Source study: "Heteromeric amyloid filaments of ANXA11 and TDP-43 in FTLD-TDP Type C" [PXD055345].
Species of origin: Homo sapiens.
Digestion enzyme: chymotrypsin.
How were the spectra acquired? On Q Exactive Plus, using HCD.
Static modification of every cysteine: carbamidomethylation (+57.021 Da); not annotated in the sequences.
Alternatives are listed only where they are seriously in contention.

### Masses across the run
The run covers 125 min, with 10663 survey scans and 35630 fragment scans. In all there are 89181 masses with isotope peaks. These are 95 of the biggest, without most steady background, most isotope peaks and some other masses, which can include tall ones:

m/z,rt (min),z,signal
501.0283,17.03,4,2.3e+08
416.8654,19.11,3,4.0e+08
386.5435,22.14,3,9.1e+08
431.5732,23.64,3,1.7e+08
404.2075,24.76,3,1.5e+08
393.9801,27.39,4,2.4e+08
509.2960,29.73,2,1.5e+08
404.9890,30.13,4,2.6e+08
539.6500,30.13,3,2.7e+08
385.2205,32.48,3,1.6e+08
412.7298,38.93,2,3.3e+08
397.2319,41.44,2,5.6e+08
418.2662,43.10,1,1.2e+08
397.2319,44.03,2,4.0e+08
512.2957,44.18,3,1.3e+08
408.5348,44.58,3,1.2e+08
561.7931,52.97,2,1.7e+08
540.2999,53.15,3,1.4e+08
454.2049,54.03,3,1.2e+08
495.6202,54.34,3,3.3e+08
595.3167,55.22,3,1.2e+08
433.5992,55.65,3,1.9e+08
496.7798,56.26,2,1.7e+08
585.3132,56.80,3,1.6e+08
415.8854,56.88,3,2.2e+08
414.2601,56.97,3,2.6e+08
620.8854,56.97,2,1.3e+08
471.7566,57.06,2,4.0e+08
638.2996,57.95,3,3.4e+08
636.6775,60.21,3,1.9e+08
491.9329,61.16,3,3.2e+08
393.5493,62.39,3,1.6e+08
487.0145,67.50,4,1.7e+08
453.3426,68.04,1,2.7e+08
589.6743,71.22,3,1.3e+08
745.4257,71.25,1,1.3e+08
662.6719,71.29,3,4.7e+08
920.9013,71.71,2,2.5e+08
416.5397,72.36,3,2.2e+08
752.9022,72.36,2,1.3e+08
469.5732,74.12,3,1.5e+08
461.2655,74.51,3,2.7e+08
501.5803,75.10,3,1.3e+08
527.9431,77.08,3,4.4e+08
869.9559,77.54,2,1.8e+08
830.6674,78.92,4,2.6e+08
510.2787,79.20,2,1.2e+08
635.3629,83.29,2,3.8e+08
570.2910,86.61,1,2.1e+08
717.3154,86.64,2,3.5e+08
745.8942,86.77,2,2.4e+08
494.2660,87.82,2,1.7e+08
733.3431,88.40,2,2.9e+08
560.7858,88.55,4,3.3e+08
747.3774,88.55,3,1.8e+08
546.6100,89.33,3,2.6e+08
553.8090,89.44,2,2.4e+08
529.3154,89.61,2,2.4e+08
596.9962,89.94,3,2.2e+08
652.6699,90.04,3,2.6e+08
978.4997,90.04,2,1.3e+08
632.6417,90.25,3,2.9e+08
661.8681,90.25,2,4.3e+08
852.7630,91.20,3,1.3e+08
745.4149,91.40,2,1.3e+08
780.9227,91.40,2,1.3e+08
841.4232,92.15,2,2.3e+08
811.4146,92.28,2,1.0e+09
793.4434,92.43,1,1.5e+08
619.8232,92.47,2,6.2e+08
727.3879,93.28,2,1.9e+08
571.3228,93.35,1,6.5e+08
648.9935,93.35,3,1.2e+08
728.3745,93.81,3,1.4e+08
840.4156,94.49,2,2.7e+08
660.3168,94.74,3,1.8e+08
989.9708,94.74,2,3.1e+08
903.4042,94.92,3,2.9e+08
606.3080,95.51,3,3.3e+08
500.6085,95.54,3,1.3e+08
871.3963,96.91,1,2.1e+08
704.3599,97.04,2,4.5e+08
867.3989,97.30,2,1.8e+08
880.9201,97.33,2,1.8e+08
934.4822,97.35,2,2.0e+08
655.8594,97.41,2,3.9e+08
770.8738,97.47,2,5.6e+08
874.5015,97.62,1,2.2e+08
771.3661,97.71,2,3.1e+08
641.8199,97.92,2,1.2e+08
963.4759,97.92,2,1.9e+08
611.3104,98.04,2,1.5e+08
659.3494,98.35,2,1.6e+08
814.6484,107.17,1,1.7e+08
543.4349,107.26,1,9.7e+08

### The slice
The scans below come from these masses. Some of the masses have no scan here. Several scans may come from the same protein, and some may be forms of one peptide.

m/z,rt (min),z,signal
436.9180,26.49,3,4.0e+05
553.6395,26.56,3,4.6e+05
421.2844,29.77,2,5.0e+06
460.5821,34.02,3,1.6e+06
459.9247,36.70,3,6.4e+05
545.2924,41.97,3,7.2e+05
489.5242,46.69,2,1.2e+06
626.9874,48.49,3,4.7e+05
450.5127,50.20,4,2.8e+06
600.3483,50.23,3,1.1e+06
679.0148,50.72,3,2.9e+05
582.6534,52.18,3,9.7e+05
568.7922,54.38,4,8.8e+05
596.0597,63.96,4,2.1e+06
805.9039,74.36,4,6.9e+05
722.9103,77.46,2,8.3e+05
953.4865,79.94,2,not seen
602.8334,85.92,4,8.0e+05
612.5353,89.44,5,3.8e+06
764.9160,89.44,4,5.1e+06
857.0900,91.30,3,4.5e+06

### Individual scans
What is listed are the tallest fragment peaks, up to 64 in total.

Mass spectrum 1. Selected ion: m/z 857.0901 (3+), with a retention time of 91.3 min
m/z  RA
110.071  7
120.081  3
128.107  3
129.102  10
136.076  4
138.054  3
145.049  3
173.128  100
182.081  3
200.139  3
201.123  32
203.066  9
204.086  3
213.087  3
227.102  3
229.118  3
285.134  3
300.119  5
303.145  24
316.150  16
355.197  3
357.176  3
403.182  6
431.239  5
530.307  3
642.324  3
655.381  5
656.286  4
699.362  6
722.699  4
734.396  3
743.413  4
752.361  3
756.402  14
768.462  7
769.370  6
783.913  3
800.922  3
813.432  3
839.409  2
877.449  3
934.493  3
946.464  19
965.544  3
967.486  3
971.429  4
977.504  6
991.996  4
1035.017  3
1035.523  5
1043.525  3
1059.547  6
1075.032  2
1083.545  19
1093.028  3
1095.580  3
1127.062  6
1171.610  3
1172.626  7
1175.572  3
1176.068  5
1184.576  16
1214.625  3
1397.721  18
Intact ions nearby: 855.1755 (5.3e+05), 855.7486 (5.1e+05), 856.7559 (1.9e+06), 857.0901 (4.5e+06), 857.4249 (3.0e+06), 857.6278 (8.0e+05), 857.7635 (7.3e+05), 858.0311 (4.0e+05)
Top candidate: SIDSPDSLENIPEKWTPEVKHF via the M+1 peak - 99%
Interpreted peaks:
173.128	a2
201.123	b2
303.145	y2
946.464	b17-18^2
1083.545	y18^2
1397.721	y11
316.150	b3
1184.576	y20^2
756.402	y6
203.066	int(DS)
110.071	Imm-H
699.362	y11^2
403.182	b4
1127.062	y19^2
977.504	y16^2
1176.068	y20-17^2
1035.523	y17^2+i
300.119	int(DSP)
431.239	y3
656.286	int(PDSLEN)
227.102	int(PE)
1043.525	y8
213.087	int(PD)
642.324	y5-17
357.176	int(LEN)
229.118	int(ID)
1175.572	y20-18^2
877.449	y14^2
120.081	Imm-F
530.307	y4
1035.017	y17^2
355.197	int(PEK)
285.134	y2-18
1075.032	y18-17^2

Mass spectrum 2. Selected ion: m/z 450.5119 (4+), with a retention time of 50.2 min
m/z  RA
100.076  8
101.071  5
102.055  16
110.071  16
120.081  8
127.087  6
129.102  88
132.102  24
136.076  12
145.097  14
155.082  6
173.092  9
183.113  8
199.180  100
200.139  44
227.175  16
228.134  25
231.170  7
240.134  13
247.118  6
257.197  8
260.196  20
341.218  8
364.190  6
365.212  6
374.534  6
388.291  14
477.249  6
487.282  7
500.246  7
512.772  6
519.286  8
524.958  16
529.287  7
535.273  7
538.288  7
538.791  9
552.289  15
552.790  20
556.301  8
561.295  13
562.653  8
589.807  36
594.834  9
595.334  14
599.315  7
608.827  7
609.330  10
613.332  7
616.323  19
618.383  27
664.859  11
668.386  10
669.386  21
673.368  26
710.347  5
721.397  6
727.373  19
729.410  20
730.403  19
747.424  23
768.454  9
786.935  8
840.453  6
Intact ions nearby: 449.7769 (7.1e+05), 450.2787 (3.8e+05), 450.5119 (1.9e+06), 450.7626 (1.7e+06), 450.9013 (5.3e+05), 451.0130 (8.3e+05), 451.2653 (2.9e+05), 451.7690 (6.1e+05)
Top candidate: LINIKQENVETEKKL - 99%
Interpreted peaks:
199.180	a2
618.383	y5
673.368	y11^2
132.102	y1
747.424	y6
260.196	y2
729.410	y6-18
730.403	y6-17
524.958	y13^3
227.175	b2
102.055	Imm-E
388.291	y3
664.859	y11-17^2
786.935	y13^2
341.218	b3
562.653	y14^3
500.246	int(KQEN)
365.212	y6-18^2
721.397	y12-17^2
101.071	Imm-Q

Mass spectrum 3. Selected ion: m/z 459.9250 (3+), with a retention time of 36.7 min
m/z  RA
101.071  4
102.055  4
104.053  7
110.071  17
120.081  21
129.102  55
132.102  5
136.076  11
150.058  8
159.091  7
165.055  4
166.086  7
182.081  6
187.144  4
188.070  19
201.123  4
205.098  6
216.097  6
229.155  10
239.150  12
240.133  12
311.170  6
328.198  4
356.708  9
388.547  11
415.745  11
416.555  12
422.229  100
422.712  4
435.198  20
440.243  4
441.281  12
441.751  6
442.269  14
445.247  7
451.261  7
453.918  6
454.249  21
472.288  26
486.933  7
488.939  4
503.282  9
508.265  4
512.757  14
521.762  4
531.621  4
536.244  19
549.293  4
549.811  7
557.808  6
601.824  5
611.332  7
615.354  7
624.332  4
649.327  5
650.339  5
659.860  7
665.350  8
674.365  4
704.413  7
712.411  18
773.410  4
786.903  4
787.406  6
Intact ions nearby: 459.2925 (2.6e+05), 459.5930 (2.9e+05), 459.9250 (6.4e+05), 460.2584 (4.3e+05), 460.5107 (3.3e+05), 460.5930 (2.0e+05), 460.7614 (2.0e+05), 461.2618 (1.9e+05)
Top candidate: RYN[Deamidated]TLPSRRTL - 98%
Interpreted peaks:
472.288	y8^2
454.249	precursor-17^3
435.198	b3
536.244	b4
712.411	y6-17
136.076	Imm-Y
356.708	y6-17^2
611.332	y10^2
615.354	y5-17
453.918	precursor-18^3
649.327	b5
132.102	y1

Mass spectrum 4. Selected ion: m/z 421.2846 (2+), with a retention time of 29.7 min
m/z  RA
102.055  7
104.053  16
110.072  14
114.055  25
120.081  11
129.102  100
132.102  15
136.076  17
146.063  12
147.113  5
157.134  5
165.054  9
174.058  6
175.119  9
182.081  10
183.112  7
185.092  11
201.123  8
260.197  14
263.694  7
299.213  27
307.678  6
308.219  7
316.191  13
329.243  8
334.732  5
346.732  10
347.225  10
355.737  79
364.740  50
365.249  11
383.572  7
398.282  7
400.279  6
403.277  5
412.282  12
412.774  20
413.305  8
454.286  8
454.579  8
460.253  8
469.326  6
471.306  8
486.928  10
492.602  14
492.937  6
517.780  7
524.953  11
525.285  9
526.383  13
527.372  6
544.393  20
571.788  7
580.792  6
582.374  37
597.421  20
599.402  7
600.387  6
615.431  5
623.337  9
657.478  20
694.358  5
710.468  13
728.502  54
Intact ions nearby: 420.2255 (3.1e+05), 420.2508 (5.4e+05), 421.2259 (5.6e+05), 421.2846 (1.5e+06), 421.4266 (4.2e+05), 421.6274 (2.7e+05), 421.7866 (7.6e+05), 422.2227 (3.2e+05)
Top candidate: [Acetyl]-AAIRKKL - 95%
Interpreted peaks:
355.737	b6^2
582.374	b5
114.055	b1
544.393	y4
412.774	precursor-17^2
657.478	y5
132.102	y1
260.197	y2
710.468	b6
526.383	y4-18
412.282	precursor-18^2
185.092	b2
347.225	b6-17^2
346.732	b6-18^2
329.243	y5^2
469.326	int(AIRK)
527.372	y4-17

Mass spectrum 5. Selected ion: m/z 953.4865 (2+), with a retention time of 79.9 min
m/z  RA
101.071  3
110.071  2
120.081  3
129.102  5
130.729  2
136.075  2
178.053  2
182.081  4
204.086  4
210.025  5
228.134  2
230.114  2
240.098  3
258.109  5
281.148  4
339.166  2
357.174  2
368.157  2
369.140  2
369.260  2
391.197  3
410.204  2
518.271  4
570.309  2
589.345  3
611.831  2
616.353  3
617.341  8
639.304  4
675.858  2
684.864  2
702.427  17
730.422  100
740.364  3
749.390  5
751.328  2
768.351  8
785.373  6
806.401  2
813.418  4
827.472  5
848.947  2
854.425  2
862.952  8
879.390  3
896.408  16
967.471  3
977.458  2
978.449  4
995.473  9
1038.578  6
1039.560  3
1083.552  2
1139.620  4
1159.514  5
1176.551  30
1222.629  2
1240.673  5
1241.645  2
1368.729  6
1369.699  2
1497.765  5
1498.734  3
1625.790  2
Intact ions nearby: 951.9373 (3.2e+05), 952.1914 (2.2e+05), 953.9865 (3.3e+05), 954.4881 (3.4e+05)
Top candidate: VFDRVLPPNTTQEQVY - 99%
Interpreted peaks:
730.422	b6
1176.551	y10
702.427	a6
617.341	b5
862.952	b15^2
1368.729	b12
1038.578	b9
1497.765	b13
827.472	b7
749.390	b13^2
1240.673	b11
258.109	int(QE)
1159.514	y10-17
1139.620	b10
518.271	b4
813.418	b14^2
281.148	y2
182.081	y1
120.081	Imm-F
101.071	Imm-Q
589.345	a5
391.197	y3-18
240.098	int(QE-18)
570.309	b10^2
854.425	b15-17^2
684.864	b12^2
230.114	int(TQ)
136.075	Imm-Y
410.204	int(PPNT)
611.831	b11-18^2
675.858	b12-18^2
228.134	int(QV)
357.174	int(EQV)
339.166	int(EQV-18)
369.260	int(RVL)

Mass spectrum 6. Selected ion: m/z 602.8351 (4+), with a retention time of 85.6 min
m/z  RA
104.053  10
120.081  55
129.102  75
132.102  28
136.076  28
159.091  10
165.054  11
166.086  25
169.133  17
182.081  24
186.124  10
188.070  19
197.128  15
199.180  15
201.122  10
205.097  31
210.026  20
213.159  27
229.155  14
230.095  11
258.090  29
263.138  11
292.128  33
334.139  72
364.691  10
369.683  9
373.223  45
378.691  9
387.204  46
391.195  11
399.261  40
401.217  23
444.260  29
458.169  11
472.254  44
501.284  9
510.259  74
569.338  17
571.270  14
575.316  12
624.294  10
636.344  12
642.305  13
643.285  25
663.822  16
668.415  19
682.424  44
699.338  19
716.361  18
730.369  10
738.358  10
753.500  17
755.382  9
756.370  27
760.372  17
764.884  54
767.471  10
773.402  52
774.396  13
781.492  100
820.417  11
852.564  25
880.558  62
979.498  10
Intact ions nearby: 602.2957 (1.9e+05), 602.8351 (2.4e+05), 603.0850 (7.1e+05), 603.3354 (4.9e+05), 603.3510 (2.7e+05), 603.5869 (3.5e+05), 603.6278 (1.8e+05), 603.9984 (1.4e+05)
Top candidate: IDRALIVVPCAEGKIPEESKAL - 90%
Interpreted peaks:
781.492	b7
510.259	y14^3
880.558	b8
764.884	y14^2
773.402	y7
387.204	y7^2
682.424	b6
132.102	y1
756.370	y7-17
852.564	a8
643.285	int(PCAEGK)
716.361	y13^2
569.338	b5
753.500	a7
571.270	int(PEESK)
642.305	int(PEESKA)
636.344	y12^2
458.169	int(PCAE)
201.122	a2
378.691	y7-17^2

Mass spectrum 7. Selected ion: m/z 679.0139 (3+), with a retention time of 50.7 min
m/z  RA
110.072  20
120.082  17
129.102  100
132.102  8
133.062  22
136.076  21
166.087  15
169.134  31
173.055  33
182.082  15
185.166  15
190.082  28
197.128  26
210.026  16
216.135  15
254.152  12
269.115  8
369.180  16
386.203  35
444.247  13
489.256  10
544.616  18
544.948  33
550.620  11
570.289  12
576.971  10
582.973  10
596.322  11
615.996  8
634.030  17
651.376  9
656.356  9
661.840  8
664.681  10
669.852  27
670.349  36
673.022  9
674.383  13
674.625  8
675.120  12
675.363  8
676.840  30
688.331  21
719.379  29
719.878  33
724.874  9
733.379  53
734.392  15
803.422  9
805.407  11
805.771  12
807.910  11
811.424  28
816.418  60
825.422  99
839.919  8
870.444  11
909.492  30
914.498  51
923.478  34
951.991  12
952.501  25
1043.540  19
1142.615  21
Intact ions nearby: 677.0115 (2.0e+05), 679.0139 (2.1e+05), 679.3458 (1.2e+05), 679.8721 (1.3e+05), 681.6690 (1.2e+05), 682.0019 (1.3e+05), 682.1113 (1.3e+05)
Top candidate: SRSIEDLHRGSNLPSPVGN - 90%
Interpreted peaks:
825.422	b15^2
816.418	b15-18^2
733.379	b13^2
386.203	y4
923.478	b17^2
173.055	y2-17
676.840	b12^2
190.082	y2
133.062	y1
688.331	b6
110.072	Imm-H
369.180	y4-17
166.087	b3^2
254.152	int(PVG)
951.991	b18^2
570.289	y6
724.874	b13-17^2

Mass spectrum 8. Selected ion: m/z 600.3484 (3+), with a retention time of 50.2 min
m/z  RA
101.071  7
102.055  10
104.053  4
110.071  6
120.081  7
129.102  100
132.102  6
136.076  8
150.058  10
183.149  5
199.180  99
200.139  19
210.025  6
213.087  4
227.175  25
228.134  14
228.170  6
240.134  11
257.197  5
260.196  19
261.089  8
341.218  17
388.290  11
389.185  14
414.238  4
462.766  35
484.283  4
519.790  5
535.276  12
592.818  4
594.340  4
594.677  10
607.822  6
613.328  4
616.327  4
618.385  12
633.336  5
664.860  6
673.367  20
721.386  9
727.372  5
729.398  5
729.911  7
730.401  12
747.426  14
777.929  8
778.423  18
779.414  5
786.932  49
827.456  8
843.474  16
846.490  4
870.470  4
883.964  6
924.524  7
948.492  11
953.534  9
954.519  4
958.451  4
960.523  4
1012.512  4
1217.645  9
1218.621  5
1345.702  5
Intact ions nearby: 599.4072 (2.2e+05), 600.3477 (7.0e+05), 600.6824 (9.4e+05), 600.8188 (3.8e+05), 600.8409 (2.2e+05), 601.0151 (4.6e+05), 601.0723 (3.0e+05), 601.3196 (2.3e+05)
The same neutral mass as scan 2, at another charge and at about the same time. The peaks in common include that scan's b3, y1, y2, y3, y5, y6, y11^2 and y13^2.
Top candidate: LINIKQENVETEKKL - 99%
Interpreted peaks:
199.180	a2
786.932	y13^2
227.175	b2
673.367	y11^2
260.196	y2
200.139	int(IN-28)
778.423	y13-17^2
341.218	b3
843.474	y14^2
747.426	y6
228.134	int(IN)
618.385	y5
730.401	y6-17
388.290	y3
594.677	precursor-17^3
102.055	Imm-E
953.534	b8
1217.645	y10
777.929	y13-18^2
729.911	y12^2
101.071	Imm-Q
664.860	y11-17^2
132.102	y1
633.336	b11-17^2
257.197	int(KK)
846.490	y7
594.340	precursor-18^3

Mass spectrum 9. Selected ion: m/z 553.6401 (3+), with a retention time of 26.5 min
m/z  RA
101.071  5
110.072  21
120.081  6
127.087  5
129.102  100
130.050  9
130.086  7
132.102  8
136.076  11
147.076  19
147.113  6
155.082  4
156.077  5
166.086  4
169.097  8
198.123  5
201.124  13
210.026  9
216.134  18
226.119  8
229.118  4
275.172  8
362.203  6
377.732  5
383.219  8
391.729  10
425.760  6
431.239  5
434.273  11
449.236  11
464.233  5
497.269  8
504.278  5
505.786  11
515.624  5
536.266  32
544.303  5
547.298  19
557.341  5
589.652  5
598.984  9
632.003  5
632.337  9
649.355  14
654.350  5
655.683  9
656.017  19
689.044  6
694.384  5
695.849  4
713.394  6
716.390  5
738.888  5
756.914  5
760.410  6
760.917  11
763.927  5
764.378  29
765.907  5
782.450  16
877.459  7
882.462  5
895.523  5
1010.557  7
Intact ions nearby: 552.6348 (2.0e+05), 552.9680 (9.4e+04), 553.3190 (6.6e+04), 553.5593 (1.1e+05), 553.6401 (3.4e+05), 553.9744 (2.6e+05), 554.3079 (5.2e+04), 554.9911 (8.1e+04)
Top candidate: KTKAQGPAIDLSSSKQ - 99%
Interpreted peaks:
536.266	y5
764.378	y7
147.076	y1
782.450	b8
649.355	y6
449.236	y4
505.786	b10^2
391.729	b8^2
130.050	y1-17
226.119	int(GPA)
275.172	y2
497.269	b10-17^2
383.219	b8-17^2
1010.557	b10
877.459	y8
362.203	y3
101.071	Imm-Q
765.907	y15^2
756.914	b15^2
694.384	b7-17
895.523	b9
557.341	b5

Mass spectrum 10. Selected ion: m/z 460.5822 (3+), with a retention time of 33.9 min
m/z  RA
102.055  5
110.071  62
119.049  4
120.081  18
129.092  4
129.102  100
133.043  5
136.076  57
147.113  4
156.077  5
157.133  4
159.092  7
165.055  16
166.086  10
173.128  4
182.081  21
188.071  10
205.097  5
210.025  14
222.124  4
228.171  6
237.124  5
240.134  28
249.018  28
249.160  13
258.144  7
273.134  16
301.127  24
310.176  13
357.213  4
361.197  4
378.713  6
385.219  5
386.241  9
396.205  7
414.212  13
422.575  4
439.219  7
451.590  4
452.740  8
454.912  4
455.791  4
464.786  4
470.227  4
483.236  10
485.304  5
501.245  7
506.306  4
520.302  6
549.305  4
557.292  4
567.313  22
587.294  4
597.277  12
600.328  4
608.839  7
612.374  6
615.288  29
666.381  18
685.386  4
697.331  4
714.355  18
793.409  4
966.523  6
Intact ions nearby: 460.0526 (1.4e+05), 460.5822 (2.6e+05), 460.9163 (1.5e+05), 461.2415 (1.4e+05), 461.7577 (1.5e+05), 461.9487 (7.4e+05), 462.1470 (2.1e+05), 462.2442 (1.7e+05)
Top candidate: HYISNVVKEKY - 99%
Interpreted peaks:
110.071	Imm-H
136.076	Imm-Y
615.288	b5
240.134	int(KE-18)
301.127	b2
567.313	y4
182.081	y1
714.355	b6
666.381	y5
273.134	a2
310.176	y2
414.212	b3
597.277	b5-18
483.236	b4-18
386.241	int(KEK)
396.205	b3-18
439.219	y3
258.144	int(KE)
501.245	b4
966.523	y8
228.171	int(VK)
485.304	int(VKEK)
102.055	Imm-E
697.331	b6-17
357.213	int(VKE)
549.305	y4-18
587.294	a5

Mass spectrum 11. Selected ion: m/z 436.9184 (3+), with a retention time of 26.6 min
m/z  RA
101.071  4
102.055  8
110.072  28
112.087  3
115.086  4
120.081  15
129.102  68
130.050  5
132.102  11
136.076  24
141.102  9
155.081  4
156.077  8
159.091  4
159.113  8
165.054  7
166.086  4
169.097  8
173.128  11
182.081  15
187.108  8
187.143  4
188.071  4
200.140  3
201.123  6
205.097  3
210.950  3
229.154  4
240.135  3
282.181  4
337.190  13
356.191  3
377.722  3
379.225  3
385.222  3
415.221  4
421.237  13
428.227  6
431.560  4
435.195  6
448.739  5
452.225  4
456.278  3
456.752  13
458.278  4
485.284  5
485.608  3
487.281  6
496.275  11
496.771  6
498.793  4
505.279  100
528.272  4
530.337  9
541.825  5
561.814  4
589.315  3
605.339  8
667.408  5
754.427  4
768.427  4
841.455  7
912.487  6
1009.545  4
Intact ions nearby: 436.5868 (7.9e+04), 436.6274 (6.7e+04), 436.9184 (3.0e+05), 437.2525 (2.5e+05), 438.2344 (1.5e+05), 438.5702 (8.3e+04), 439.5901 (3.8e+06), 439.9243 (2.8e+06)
Top candidate: VSIPASSHGKRGL - 99%
Interpreted peaks:
505.279	y10^2
110.072	Imm-H
456.752	y9^2
337.190	y10^3
421.237	y8^2
132.102	y1
496.275	y10-18^2
173.128	int(SI-28)
530.337	y5
159.113	a2
605.339	y12^2
169.097	b2-18
187.108	b2
841.455	y8
496.771	y10-17^2
912.487	y9
201.123	int(SI)
667.408	y6
561.814	y11^2
1009.545	y10
754.427	y7
282.181	b3-18
377.722	y7^2
379.225	b4-18
589.315	b12^2
112.087	Imm-R-17

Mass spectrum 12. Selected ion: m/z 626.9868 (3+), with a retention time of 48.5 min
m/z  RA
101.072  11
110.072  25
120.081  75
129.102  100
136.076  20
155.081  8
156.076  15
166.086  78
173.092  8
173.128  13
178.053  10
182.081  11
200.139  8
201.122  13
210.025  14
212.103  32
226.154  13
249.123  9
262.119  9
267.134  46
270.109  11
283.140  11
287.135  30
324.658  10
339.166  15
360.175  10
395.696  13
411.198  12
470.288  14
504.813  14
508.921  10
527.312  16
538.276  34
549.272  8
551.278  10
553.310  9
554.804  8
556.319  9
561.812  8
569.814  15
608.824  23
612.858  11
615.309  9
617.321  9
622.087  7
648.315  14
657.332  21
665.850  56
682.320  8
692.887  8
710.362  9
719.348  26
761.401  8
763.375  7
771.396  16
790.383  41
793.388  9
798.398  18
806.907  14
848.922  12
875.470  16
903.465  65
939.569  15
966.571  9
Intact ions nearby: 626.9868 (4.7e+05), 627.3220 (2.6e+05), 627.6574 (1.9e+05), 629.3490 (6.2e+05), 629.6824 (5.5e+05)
Top candidate: FRDTQAAIKGQNPNATF - 99%
Interpreted peaks:
166.086	y1
120.081	Imm-F
903.465	b8
665.850	b12^2
267.134	y2
790.383	b7
212.103	int(NP)
287.135	int(NAT)
719.348	b6
608.824	b11^2
657.332	b12-17^2
798.398	b15-17^2
771.396	b14^2
875.470	a8
806.907	b15^2
648.315	b5
395.696	b7^2
848.922	b16-17^2
101.072	Imm-Q
283.140	int(PNA)
360.175	b6^2
324.658	b5^2
249.123	y2-18
549.272	y5
173.092	int(AT)
155.081	int(AT-18)

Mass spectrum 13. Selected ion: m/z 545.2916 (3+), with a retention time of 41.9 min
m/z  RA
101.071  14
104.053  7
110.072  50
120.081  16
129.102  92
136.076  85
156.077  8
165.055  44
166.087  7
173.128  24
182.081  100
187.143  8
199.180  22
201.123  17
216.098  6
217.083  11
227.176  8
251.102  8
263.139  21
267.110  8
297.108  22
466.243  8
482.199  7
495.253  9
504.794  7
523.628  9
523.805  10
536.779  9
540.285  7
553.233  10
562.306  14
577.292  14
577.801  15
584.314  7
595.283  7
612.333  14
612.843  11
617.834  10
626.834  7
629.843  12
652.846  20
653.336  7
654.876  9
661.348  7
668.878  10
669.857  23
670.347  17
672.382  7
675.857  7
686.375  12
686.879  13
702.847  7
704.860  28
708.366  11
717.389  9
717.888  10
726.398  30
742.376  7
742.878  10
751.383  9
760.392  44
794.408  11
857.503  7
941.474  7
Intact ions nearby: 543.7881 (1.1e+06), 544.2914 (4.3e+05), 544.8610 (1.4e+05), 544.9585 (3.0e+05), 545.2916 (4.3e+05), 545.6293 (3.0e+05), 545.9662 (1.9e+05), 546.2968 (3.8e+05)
Top candidate: ISQHEAKIKSLTDY via the M+1 peak - 99%
Interpreted peaks:
182.081	y1
136.076	Imm-Y
110.072	Imm-H
760.392	y13^2
726.398	b13^2
173.128	a2
297.108	y2
652.846	y11^2
201.123	b2
101.071	Imm-Q
794.408	b7
217.083	int(TD)
717.888	b13-17^2
668.878	b12^2
717.389	b13-18^2
751.383	y13-18^2
466.243	b4
267.110	int(HE)
584.314	y10^2
595.283	b5
482.199	int(SQHE)
216.098	int(SQ)

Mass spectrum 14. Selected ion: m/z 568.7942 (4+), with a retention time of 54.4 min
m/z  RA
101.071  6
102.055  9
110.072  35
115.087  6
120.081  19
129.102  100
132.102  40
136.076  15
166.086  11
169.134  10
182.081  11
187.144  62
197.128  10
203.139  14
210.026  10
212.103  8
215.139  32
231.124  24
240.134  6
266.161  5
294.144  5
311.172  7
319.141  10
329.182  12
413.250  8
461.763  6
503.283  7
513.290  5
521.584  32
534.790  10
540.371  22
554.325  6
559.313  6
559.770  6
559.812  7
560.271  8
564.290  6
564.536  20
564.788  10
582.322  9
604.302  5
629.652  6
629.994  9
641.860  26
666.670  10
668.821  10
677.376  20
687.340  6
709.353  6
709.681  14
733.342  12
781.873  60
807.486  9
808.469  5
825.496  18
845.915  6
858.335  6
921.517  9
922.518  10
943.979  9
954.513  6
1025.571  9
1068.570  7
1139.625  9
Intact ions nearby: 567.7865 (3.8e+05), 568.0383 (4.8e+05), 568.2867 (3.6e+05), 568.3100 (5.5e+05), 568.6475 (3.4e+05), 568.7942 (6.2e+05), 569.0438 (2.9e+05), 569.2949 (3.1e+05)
Top candidate: KQEPVKPEEGRDMANRIGAF - 90%
Interpreted peaks:
781.873	y14^2
521.584	y14^3
677.376	y6
564.536	precursor-17^4
120.081	b2-18^2
733.342	y13^2
166.086	y1
668.821	y12^2
564.788	precursor-17^4+i
582.322	b5
943.979	y17^2
102.055	Imm-E
807.486	b7
845.915	y15^2
564.290	y15^3
554.325	a5
629.652	y17^3
240.134	b2-17
101.071	Imm-Q
294.144	y3
604.302	y11^2

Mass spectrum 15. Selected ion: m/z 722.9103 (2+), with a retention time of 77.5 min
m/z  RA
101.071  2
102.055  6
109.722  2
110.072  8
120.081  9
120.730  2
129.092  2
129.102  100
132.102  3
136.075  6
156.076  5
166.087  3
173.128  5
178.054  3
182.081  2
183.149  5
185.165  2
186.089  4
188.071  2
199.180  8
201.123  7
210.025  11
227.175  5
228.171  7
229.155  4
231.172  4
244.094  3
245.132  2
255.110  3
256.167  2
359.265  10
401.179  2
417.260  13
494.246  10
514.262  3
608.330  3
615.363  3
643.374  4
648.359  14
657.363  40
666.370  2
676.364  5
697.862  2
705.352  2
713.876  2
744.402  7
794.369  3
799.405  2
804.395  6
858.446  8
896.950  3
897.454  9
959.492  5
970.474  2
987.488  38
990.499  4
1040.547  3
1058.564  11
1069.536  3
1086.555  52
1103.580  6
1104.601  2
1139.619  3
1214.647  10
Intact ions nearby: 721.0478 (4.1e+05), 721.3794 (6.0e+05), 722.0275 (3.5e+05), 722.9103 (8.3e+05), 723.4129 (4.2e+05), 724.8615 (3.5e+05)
Top candidate: RFLPTENEVKVL - 99%
Interpreted peaks:
1086.555	b9
657.363	b11^2
987.488	b8
648.359	b11-18^2
417.260	b3
1058.564	a9
359.265	y3
1214.647	b10
494.246	b8^2
120.081	Imm-F
858.446	b7
744.402	b6
228.171	int(VK)
102.055	Imm-E
959.492	a8
231.172	y2
615.363	b5
1069.536	b9-17
244.094	int(EN)
132.102	y1

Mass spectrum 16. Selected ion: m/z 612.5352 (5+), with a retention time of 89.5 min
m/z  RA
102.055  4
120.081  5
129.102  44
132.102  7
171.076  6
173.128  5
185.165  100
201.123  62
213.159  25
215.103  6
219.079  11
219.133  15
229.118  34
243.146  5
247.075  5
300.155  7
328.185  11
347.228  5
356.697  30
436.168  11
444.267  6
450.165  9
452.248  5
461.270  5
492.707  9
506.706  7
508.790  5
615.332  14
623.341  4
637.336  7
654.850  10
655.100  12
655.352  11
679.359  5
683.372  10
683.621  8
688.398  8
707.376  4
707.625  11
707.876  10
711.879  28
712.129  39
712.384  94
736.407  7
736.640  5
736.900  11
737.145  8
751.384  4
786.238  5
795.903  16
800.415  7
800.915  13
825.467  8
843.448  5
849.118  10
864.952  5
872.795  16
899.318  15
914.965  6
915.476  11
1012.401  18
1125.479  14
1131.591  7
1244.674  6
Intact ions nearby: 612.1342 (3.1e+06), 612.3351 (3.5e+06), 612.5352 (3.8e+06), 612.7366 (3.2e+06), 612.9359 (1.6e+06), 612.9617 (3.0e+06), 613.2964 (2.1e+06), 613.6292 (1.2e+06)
Top candidate: LVDLAGSEKVSKTGAEGAVLDEAKNINKSL via the M+2 peak - 99%
Interpreted peaks:
185.165	a2
201.123	y2-18
213.159	b2
872.795	y26^3
219.133	y2
328.185	b3
915.476	y18^2
849.118	y25^3
688.398	y6
300.155	int(DLA)
736.407	y14^2
132.102	y1
1131.591	y10
444.267	y8^2
1244.674	y11
347.228	y3
461.270	y4
508.790	y9^2
864.952	y17^2
102.055	Imm-E

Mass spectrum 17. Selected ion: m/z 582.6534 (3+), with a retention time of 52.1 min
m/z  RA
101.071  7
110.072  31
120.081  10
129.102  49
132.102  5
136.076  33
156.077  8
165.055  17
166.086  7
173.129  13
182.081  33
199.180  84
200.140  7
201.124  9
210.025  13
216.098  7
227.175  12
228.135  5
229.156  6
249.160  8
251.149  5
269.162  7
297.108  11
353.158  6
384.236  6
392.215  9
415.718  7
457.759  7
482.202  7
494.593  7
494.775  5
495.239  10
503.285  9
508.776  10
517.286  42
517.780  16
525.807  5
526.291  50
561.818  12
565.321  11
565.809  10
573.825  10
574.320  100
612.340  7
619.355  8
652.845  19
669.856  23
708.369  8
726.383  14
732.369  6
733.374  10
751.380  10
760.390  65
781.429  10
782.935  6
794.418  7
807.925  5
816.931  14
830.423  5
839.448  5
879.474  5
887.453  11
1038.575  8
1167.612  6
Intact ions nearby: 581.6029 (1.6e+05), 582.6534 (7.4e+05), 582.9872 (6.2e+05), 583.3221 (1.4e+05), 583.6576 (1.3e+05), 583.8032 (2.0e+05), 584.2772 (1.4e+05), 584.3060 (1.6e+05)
Top candidate: LISQHEAKIKSLTDY - 99%
Interpreted peaks:
199.180	a2
760.390	y13^2
182.081	y1
136.076	Imm-Y
110.072	Imm-H
652.845	y11^2
816.931	y14^2
227.175	b2
297.108	y2
751.380	y13-18^2
708.369	b6
1038.575	y9
482.202	int(SQHE)
101.071	Imm-Q
782.935	b14^2
353.158	int(SQH)
1167.612	y10
839.448	y7
807.925	y14-18^2

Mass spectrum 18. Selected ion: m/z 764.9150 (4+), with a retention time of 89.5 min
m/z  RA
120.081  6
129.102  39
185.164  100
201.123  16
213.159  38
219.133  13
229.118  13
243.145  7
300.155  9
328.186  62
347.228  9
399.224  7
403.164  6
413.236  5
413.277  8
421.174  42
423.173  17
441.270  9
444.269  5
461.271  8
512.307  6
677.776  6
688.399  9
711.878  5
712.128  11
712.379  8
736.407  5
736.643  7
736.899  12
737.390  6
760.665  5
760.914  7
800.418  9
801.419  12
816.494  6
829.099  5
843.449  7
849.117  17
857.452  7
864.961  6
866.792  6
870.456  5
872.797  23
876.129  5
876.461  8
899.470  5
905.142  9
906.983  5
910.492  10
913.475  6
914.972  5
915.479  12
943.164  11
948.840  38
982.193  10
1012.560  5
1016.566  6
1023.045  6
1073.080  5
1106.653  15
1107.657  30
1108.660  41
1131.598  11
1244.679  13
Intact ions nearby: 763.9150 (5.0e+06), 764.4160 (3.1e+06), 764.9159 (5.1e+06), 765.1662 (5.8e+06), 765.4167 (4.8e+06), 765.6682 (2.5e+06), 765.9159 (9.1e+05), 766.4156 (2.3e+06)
Top candidate: LVDLAGSEKVSKTGAEGAVLDEAKNINKSL - 99%
Interpreted peaks:
185.164	a2
328.186	b3
213.159	b2
948.840	y28^3
872.797	y26^3
849.117	y25^3
201.123	y2-18
219.133	y2
229.118	int(DL)
1244.679	y11
736.899	y29^4+i
915.479	y18^2
712.128	y28^4+i
1131.598	y10
910.492	y27^3
300.155	int(DLA)
347.228	y3
441.270	b4
688.399	y6
712.379	y28^4+2i
461.271	y4
413.277	a4
399.224	int(VDLA)
857.452	b18^2
760.914	precursor-17^4+i
243.145	int(KN)
736.643	y29^4
1023.045	y20^2
1016.566	y9
512.307	b5
864.961	y17^2
816.494	y7
711.878	y28^4
1012.560	b10
444.269	y8^2
736.407	y14^2
906.983	b19^2
760.665	precursor-17^4

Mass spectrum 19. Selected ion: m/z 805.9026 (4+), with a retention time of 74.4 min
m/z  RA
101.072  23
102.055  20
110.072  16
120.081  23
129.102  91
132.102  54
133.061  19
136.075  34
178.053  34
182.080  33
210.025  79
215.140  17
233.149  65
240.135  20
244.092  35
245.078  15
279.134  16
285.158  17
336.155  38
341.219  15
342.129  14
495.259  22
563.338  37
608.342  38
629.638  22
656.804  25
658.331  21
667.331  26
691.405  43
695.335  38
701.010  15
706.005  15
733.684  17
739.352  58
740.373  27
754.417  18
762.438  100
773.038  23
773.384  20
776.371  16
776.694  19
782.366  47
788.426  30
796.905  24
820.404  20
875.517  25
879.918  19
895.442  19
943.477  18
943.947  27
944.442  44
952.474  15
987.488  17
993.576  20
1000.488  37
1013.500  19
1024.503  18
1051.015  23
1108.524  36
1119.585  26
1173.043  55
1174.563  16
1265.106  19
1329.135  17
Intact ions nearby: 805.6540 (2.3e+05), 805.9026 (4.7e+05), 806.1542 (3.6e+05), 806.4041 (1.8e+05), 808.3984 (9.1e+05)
Top candidate: DQKSQEVEDKTRANEQLTDELAQKTTTL via the M+1 peak - 90%
Interpreted peaks:
762.438	y7
233.149	y2
739.352	b19^3
1173.043	b20^2
132.102	y1
782.366	b20^3
944.442	b8
691.405	y6
1000.488	b17^2
563.338	y5
1108.524	b19^2
244.092	b2
943.947	b16^2
667.331	b17^3
1119.585	y10
875.517	y8
101.072	Imm-Q
1051.015	b18^2
629.638	b16^3
102.055	Imm-E
879.918	b15^2
1265.106	b22^2
1329.135	b23^2
215.140	y2-18
245.078	int(ED)
701.010	b18^3

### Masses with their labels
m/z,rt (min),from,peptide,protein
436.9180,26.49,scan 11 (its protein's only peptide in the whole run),VSIPASSHGKRGL,LIMK1 (rests on one peptide)
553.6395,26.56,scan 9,KTKAQGPAIDLSSSKQ,FMNL2
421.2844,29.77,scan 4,[Acetyl]-AAIRKKL,RHOA (or a close relative)
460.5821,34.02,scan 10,HYISNVVKEKY,FMNL2
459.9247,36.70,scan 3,RYN[Deamidated]TLPSRRTL,FMNL2
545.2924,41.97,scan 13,ISQHEAKIKSLTDY via the M+1 peak,KIF5C
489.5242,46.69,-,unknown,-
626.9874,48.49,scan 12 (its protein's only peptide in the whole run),FRDTQAAIKGQNPNATF,TOX (or a close relative) (rests on one peptide)
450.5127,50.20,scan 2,LINIKQENVETEKKL,KIF5C
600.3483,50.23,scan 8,LINIKQENVETEKKL,KIF5C
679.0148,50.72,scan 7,SRSIEDLHRGSNLPSPVGN,FMNL2
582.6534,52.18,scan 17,LISQHEAKIKSLTDY,KIF5C
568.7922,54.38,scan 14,KQEPVKPEEGRDMANRIGAF,RHOA
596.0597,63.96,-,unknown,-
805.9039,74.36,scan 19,DQKSQEVEDKTRANEQLTDELAQKTTTL via the M+1 peak,KIF5C
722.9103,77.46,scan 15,RFLPTENEVKVL,FMNL2
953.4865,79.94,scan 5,VFDRVLPPNTTQEQVY,KIF5C
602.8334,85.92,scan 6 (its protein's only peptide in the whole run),IDRALIVVPCAEGKIPEESKAL,SREK1 (rests on one peptide)
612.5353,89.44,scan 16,LVDLAGSEKVSKTGAEGAVLDEAKNINKSL via the M+2 peak,KIF5C (or a close relative)
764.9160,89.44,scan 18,LVDLAGSEKVSKTGAEGAVLDEAKNINKSL,KIF5C (or a close relative)
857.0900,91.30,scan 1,SIDSPDSLENIPEKWTPEVKHF via the M+1 peak,RHOA (or a close relative)

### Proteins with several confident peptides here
- Scans 1, 4 and 14: 3 peptides of Transforming protein RhoA (RHOA, P61586). These scans cover residues 2-8, 85-106 and 135-154 of its 193 residues. 2 of the peptides could also come from a close relative.
- Scans 2, 5, 8, 13, 16, 17, 18 and 19: 6 peptides of Kinesin heavy chain isoform 5C (KIF5C, O60282). These scans cover residues 48-63, 210-224, 230-259, 499-526 and 632-646 of its 957 residues. 1 of the peptides could also come from a close relative.
- Scans 3, 7, 9, 10 and 15: 5 peptides of Formin-like protein 2 (FMNL2, Q96PY5). These scans cover residues 169-187, 199-209, 666-681, 738-749 and 865-875 of its 1086 residues.